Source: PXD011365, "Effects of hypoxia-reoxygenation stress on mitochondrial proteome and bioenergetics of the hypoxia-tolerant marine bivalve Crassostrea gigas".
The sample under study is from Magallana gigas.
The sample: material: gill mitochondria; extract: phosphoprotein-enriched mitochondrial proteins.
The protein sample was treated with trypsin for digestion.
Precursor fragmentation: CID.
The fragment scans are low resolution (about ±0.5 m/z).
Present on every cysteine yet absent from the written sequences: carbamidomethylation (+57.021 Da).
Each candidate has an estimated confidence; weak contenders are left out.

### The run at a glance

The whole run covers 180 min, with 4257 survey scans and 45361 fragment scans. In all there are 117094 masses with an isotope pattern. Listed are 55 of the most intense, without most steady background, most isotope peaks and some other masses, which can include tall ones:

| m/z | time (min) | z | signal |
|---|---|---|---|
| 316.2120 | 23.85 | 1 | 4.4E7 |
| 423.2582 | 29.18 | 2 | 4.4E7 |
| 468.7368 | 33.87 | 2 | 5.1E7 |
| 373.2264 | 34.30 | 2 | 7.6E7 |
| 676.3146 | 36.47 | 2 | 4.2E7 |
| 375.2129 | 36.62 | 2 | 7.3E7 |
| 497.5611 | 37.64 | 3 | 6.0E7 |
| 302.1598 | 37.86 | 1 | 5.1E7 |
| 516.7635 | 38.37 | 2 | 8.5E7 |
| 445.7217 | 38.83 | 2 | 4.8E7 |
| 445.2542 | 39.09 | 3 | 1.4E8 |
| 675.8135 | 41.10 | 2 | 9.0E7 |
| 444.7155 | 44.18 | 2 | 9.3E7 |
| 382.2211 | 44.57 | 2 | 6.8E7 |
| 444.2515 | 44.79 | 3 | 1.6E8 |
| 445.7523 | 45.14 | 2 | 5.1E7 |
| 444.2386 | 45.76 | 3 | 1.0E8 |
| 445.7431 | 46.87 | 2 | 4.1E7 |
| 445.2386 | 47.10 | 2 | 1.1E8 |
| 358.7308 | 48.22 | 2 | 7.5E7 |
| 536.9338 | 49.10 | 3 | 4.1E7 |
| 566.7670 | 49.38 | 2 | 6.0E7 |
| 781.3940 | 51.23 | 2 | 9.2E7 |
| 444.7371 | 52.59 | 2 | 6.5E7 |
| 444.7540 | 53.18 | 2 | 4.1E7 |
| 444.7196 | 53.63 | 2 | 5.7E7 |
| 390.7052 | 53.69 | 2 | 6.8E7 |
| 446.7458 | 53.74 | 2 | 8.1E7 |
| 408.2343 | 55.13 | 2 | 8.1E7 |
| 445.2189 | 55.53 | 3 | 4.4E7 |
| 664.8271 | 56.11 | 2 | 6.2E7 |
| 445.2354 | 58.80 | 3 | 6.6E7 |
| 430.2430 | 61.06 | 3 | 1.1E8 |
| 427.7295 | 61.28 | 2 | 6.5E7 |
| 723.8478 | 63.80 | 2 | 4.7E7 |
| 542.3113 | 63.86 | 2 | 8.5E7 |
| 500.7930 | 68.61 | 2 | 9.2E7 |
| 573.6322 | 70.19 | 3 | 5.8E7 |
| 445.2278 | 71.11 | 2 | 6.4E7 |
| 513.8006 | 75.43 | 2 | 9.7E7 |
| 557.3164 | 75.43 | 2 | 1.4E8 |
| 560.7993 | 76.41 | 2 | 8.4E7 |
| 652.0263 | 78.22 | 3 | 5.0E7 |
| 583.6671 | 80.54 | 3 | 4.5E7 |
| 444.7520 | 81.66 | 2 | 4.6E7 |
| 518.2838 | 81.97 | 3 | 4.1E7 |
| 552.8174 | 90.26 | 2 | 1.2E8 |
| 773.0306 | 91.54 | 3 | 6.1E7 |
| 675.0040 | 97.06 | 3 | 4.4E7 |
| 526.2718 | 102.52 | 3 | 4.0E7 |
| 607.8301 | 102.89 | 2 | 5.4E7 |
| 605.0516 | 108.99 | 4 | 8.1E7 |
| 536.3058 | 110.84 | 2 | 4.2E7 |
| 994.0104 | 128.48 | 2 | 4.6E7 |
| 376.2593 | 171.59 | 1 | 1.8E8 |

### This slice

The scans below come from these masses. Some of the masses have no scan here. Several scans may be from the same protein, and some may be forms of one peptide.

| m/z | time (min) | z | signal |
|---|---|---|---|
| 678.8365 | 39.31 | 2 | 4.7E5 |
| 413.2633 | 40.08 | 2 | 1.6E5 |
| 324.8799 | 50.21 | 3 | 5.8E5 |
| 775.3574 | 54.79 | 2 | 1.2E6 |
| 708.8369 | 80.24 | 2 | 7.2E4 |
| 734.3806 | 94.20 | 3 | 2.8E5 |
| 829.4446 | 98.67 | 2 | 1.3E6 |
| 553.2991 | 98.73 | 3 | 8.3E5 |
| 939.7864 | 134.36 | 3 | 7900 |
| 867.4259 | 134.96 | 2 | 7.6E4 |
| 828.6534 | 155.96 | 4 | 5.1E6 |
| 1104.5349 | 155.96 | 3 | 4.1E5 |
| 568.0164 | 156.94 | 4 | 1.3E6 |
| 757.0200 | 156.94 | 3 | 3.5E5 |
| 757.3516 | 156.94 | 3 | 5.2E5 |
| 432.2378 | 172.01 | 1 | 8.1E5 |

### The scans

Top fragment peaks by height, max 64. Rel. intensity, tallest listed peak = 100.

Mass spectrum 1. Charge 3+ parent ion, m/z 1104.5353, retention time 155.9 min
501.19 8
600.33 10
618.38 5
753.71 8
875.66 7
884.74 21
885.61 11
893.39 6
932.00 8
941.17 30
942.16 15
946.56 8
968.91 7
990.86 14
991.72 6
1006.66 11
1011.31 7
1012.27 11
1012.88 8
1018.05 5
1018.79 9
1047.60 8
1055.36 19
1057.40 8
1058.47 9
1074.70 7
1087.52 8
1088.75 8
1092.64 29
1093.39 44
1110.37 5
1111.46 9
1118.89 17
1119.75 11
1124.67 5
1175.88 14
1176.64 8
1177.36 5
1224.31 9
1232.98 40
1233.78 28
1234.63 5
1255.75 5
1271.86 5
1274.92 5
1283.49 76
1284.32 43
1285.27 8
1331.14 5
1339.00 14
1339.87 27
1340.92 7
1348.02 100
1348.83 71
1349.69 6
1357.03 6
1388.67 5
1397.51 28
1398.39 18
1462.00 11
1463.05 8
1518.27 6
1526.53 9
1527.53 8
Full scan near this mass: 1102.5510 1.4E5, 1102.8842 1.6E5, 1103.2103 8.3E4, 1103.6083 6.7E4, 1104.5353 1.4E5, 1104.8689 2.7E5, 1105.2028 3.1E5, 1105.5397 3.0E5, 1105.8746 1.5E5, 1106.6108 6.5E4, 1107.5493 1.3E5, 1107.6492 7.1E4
Peaks accounted for:
y6 600.33
y9 946.56
y10 1047.60
y12 1255.75
y14++ 753.71
y16++ 884.74
y17++ 941.17
y18++ 990.86
y19++ 1055.36
y21++ 1175.88
y22++ 1232.98
y23++ 1283.49
y24++ 1348.02
y25++ 1397.51
y26++ 1462.00
y27++ 1526.53
y27+++ 1018.05
b5 618.38
b4-H2O 501.19
b9-H2O 1057.40
b9-NH3 1058.47
b18-H2O++ 1088.75
y20++ or y11 1118.89
Candidate sequences:
  EMEEVETNLQEVIFDHLHATAFQGTPLGR | near certain, 99%

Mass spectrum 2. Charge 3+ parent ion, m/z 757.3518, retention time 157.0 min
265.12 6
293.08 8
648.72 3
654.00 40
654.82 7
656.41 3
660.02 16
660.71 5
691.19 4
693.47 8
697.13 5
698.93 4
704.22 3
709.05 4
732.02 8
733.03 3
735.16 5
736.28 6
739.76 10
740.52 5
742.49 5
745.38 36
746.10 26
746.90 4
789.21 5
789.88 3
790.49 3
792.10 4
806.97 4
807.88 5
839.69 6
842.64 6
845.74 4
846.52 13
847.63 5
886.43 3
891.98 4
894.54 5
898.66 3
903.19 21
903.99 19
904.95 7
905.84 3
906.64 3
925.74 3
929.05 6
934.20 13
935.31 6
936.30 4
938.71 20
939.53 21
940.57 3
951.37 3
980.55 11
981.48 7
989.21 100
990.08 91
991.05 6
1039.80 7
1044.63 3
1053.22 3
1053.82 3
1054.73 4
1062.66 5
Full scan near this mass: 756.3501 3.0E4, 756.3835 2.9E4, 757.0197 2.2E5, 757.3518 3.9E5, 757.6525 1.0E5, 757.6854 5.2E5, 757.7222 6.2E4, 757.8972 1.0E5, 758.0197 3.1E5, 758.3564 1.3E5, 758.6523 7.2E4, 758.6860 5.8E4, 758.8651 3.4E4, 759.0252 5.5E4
Peaks accounted for:
y7 951.37
y10++ 654.00
y12++ 732.02
y14++ 846.52
y15++ 903.19
y16++ 938.71
b2 293.08
b6 693.47
b17++ 989.21
b18++ 1062.66
a2 265.12
Candidate sequences:
  YETANNN[Deamidated]GVAHFLEHMFFK | likely, 75%
  none of these | long shot, 25%

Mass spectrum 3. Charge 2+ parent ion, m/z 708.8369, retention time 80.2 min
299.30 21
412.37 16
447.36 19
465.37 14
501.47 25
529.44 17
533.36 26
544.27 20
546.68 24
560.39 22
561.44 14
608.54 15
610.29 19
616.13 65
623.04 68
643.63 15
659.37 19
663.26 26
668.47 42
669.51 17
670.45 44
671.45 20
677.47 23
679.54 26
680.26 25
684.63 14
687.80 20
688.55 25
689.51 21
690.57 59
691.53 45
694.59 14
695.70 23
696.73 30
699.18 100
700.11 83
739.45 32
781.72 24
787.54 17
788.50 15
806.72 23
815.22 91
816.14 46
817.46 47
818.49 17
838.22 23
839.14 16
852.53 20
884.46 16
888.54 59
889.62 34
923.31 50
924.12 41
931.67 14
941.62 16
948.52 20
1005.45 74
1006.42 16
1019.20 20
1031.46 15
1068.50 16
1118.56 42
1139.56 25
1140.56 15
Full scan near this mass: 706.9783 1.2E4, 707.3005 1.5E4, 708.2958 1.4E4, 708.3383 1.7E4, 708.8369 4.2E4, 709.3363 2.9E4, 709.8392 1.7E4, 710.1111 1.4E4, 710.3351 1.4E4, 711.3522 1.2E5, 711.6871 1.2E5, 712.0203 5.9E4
Peaks accounted for:
y4 533.36
y5 670.45
y6 817.46
y7 888.54
y8++ 501.47
y11++ 623.04
b6 529.44
b9 884.46
b10 1031.46
y5 13C 671.45
y6 13C 818.49
y7 13C 889.62
Candidate sequences:
  GDGADIAFHFNPR | near certain, 99%

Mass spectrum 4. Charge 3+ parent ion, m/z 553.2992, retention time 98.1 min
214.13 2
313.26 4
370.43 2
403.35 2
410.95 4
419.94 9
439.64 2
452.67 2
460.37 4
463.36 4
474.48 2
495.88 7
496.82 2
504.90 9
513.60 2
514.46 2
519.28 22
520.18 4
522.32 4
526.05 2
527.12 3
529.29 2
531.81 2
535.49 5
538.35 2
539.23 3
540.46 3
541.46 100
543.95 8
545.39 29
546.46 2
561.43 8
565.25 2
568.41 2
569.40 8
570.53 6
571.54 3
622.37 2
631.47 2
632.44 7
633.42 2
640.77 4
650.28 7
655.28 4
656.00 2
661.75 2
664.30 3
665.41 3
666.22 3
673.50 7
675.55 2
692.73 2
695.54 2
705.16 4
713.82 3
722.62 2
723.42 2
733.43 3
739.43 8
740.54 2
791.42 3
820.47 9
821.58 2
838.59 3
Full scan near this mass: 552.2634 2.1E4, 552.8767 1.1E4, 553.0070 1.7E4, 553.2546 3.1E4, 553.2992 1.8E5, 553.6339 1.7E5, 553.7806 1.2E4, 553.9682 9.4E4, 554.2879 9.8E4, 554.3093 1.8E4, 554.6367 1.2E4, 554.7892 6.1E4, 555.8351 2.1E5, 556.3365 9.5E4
Peaks accounted for:
y5 519.28
y6 632.44
y7 733.43
y8 820.47
y9++ 460.37
y13++ 673.50
b2 214.13
b3 313.26
b7 739.43
b8 838.59
b8++ 419.94
b5-NH3 522.32
b10-H2O++ 504.90
b11-H2O++ 561.43
y5 13C 520.18
y6 13C 633.42
b7 13C 740.54
y8 13C 821.58
Candidate sequences:
  VNVPETVVSTLPSGMK | near certain, 99%

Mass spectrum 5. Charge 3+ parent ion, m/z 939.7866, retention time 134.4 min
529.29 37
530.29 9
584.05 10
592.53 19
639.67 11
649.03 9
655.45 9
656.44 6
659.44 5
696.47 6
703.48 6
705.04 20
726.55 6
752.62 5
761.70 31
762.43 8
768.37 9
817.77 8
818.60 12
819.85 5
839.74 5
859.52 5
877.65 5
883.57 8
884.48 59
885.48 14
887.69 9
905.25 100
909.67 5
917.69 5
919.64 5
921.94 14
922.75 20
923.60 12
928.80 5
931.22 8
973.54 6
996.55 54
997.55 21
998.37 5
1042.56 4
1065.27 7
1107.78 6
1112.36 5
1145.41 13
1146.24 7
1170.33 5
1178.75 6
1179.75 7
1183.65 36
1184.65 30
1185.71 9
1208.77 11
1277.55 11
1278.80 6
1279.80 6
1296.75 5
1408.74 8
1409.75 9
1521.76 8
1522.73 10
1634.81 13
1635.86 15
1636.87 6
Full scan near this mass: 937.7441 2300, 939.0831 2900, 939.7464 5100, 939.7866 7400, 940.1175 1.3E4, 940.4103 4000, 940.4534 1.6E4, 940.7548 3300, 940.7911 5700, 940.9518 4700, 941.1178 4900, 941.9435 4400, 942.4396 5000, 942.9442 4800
Peaks accounted for:
y4 529.29
y7 859.52
y8 973.54
y10 1183.65
y10++ 592.53
y11 1296.75
y11++ 649.03
y12 1409.75
y16++ 921.94
b6 659.44
b12 1277.55
b12++ 639.67
b13 1408.74
b13++ 705.04
b14 1521.76
b14++ 761.70
b15 1634.81
b15++ 817.77
b21++ 1145.41
y10 13C 1184.65
b15 13C 1635.86
Candidate sequences:
  TPSFPEPYGSDVMILPLNDSQPQER | near certain, 99%

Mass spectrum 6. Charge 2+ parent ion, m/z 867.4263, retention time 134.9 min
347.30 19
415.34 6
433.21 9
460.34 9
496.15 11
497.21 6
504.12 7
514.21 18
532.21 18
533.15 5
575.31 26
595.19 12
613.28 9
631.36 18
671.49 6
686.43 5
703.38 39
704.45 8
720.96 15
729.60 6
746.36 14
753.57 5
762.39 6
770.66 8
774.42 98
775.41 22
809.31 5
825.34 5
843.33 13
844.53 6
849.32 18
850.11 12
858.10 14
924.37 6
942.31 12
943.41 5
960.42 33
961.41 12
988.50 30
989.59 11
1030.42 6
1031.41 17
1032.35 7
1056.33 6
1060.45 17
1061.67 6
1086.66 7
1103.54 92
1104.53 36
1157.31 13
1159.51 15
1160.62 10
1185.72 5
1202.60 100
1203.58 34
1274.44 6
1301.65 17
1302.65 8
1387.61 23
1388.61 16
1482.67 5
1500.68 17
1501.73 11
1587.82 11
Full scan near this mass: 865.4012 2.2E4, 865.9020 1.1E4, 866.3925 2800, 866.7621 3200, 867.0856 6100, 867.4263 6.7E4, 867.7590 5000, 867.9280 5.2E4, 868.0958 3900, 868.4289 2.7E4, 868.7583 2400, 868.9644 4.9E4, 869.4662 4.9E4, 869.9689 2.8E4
Peaks accounted for:
y3 347.30
y4 460.34
y5 575.31
y6 703.38
y7 774.42
y9 988.50
y10 1103.54
y11 1202.60
y12 1301.65
b4 433.21
b5 532.21
b6 631.36
b7 746.36
b9 960.42
b10 1031.41
b11 1159.51
b12 1274.44
b13 1387.61
b14 1500.68
b15 1587.82
y6-NH3 686.43
y10-NH3 1086.66
y11-NH3 1185.72
b5-H2O 514.21
b6-H2O 613.28
b8-H2O 843.33
b9-H2O 942.31
b14-H2O 1482.67
a5 504.12
b5 13C 533.15
y6 13C 704.45
y7 13C 775.41
b8-H2O 13C 844.53
b9 13C 961.41
y9 13C 989.59
b10 13C 1032.35
y10 13C 1104.53
b11 13C 1160.62
y11 13C 1203.58
y12 13C 1302.65
b13 13C 1388.61
b14 13C 1501.73
Candidate sequences:
  STDEVVDDVAQDILSK | near certain, 99%

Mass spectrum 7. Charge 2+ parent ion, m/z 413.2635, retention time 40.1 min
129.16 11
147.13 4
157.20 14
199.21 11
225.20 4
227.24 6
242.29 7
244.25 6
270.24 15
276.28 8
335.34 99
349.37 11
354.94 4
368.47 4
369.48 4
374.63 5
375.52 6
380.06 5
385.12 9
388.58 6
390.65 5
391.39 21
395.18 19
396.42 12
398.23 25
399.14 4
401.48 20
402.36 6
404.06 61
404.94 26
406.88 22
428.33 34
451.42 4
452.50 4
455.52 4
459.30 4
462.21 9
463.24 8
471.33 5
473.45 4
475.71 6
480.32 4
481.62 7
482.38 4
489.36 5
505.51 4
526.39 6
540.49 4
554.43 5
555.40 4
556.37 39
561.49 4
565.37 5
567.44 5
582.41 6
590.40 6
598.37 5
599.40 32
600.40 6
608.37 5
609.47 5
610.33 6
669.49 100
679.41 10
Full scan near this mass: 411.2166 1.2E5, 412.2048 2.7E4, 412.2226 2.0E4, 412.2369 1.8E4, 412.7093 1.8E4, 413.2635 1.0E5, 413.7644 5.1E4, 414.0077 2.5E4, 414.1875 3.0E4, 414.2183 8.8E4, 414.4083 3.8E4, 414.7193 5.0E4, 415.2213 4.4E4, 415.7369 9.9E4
Peaks accounted for:
y1 147.13
y4 428.33
y5 556.37
y6 669.49
y6++ 335.34
y7++ 385.12
b2 157.20
b3 270.24
b4 398.23
b6 608.37
b7 679.41
b6-H2O 590.40
a3 242.29
a2 or y1-H2O 129.16
precursor-H2O++ 404.06
b4 13C 399.14
Candidate sequences:
  GVLQPIAK | near certain, 99%

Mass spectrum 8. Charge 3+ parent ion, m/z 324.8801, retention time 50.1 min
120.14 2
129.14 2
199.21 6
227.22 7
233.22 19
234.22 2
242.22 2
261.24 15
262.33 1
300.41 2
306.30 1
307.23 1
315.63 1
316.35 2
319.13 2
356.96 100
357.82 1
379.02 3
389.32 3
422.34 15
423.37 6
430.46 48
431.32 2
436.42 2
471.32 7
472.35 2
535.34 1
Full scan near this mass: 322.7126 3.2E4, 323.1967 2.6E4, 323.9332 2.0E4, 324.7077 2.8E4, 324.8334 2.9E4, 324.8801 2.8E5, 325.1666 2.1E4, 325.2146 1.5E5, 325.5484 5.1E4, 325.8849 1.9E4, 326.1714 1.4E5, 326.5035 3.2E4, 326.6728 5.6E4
Peaks accounted for:
y4 471.32
y6++ 356.96
y7++ 430.46
b2 261.24
y1-H2O 129.14
y2-H2O 242.22
a2 233.22
y4 13C 472.35
Candidate sequences:
  LFLKPNLK | near certain, 99%

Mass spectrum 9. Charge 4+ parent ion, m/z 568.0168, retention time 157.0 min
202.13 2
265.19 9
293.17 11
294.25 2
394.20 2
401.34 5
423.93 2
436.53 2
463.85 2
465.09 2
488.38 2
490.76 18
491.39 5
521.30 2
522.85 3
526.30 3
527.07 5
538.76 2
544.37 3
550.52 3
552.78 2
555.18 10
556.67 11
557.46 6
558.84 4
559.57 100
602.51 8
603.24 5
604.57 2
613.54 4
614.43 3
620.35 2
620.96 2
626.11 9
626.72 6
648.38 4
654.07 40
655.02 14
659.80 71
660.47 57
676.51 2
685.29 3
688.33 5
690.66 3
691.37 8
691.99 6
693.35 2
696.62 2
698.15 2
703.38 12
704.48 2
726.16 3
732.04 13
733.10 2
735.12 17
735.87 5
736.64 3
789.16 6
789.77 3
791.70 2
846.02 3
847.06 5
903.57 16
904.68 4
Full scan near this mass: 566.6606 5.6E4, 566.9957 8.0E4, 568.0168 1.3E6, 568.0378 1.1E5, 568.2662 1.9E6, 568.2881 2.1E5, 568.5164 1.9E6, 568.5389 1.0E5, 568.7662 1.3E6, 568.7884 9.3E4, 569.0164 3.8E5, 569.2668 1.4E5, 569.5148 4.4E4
Peaks accounted for:
y10++ 654.07
y11++ 703.38
y12++ 732.04
y14++ 846.02
y15+++ 602.51
y16+++ 626.11
b2 293.17
b3 394.20
b4 465.09
b6 693.35
y4-NH3 555.18
y5-H2O 691.37
a2 265.19
b12++ or y17+++ 659.80
Candidate sequences:
  YETANNNGVAHFLEHMFFK | near certain, 99%

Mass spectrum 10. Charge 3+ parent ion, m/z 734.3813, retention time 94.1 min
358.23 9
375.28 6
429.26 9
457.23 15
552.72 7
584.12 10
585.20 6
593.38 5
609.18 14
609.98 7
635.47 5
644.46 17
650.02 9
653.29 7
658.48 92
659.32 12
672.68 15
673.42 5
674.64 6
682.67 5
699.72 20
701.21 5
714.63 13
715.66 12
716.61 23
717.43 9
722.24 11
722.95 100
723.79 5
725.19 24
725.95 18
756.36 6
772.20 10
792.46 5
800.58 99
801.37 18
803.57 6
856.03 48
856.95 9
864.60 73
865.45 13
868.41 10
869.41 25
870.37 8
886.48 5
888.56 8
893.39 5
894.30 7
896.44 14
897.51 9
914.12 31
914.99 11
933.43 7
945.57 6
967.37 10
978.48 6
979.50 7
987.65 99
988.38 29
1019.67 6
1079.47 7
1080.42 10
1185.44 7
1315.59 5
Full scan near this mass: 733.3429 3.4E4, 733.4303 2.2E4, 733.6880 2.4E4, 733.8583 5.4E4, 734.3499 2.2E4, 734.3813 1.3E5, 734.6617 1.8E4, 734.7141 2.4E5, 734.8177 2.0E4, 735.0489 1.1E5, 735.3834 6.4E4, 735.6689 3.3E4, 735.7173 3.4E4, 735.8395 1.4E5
Peaks accounted for:
y6 725.19
y8 896.44
y9 967.37
y10++ 552.72
y12 1315.59
y12++ 658.48
y14++ 772.20
y15++ 800.58
y16++ 864.60
y17++ 914.12
y18++ 987.65
b3 375.28
b8 886.48
b12++ 653.29
b3-NH3 358.23
b4-NH3 457.23
b7-NH3 756.36
b8-H2O 868.41
b8-NH3 869.41
b10-H2O 1079.47
b12-H2O++ 644.46
b15-H2O++ 803.57
b17-H2O++ 888.56
b18-H2O++ 945.57
b8-NH3 13C 870.37
Candidate sequences:
  QVFVQGNIPNHANGFGINFK | near certain, 99%

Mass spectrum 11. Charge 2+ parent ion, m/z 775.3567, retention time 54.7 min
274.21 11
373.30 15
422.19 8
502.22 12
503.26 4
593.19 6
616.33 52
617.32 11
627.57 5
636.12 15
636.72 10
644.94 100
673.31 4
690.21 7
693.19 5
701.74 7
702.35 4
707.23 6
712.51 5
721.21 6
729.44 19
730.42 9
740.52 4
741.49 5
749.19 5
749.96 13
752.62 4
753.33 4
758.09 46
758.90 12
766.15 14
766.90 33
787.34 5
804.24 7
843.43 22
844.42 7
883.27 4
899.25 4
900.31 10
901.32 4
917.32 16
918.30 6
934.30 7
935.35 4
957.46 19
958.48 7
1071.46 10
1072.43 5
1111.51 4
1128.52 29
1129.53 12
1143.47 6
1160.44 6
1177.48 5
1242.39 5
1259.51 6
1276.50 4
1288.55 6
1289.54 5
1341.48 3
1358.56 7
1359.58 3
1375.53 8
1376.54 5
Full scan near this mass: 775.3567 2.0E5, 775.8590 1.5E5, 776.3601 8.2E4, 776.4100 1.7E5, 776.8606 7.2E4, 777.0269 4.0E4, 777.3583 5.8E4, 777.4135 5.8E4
Peaks accounted for:
y2 274.21
y3 373.30
y4 502.22
y5 616.33
y6 729.44
y7 843.43
y8 957.46
y9 1071.46
y10 1128.52
y11 1288.55
y11++ 644.94
b5 593.19
b6 707.23
b8 934.30
b10 1177.48
b11 1276.50
b12 1375.53
y10-NH3 1111.51
b6-NH3 690.21
b7-NH3 804.24
b8-NH3 917.32
b10-NH3 1160.44
b11-NH3 1259.51
b12-NH3 1358.56
precursor-H2O++ 766.15
y4 13C 503.26
y5 13C 617.32
y6 13C 730.42
y7 13C 844.42
b8-NH3 13C 918.30
b8 13C 935.35
y8 13C 958.48
y9 13C 1072.43
y10 13C 1129.53
y11 13C 1289.54
b12-NH3 13C 1359.58
b12 13C 1376.54
Candidate sequences:
  FNCGNNNINEVVR | very likely, 90%

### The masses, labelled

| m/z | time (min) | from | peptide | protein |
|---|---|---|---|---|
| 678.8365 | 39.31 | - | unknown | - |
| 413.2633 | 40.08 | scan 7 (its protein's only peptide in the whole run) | GVLQPIAK | Mitochondria-eating protein C-terminal domain-containing protein (K1Q8X7) (rests on one peptide) |
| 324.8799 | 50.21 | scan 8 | LFLKPNLK | Regulator of nonsense transcripts 2 (K1QN99) |
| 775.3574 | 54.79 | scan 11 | FNCGNNNINEVVR | Galectin (A0A8W8LBF2) |
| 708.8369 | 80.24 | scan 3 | GDGADIAFHFNPR | Galectin (A0A8W8LBF2) |
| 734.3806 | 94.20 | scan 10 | QVFVQGNIPNHANGFGINFK | Galectin (A0A8W8LBF2) |
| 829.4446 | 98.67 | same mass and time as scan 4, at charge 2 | VNVPETVVSTLPSGMK | Mitochondrial-processing peptidase subunit beta (A0A8W8LKQ2) |
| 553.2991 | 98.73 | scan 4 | VNVPETVVSTLPSGMK | Mitochondrial-processing peptidase subunit beta (A0A8W8LKQ2) |
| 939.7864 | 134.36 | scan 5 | TPSFPEPYGSDVMILPLNDSQPQER | DUF1330 domain-containing protein (A0A8W8KMK9) |
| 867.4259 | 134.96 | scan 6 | STDEVVDDVAQDILSK | Dynein axonemal heavy chain 12 (A0A8W8L293) |
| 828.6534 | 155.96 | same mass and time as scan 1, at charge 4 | EMEEVETNLQEVIFDHLHATAFQGTPLGR | Mitochondrial-processing peptidase subunit beta (A0A8W8LKQ2) |
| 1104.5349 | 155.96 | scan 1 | EMEEVETNLQEVIFDHLHATAFQGTPLGR | Mitochondrial-processing peptidase subunit beta (A0A8W8LKQ2) |
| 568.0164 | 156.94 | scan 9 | YETANNNGVAHFLEHMFFK | Mitochondrial-processing peptidase subunit beta (A0A8W8LKQ2) |
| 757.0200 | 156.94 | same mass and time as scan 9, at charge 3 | YETANNNGVAHFLEHMFFK | Mitochondrial-processing peptidase subunit beta (A0A8W8LKQ2) |
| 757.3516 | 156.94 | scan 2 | YETANNN[Deamidated]GVAHFLEHMFFK (uncertain) | Mitochondrial-processing peptidase subunit beta (A0A8W8LKQ2), if the peptide is right |
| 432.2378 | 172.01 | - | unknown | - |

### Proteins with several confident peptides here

- Scans 1, 4 and 9: 3 peptides of Mitochondrial-processing peptidase subunit beta (A0A8W8LKQ2, Magallana gigas). These scans cover residues 38-53, 76-94 and 166-194 of its 478 residues. Scan 2 may belong here too.
- Scans 3, 10 and 11: 3 peptides of Galectin (A0A8W8LBF2, Magallana gigas). These scans cover residues 28-47, 51-63 and 226-238 of its 314 residues.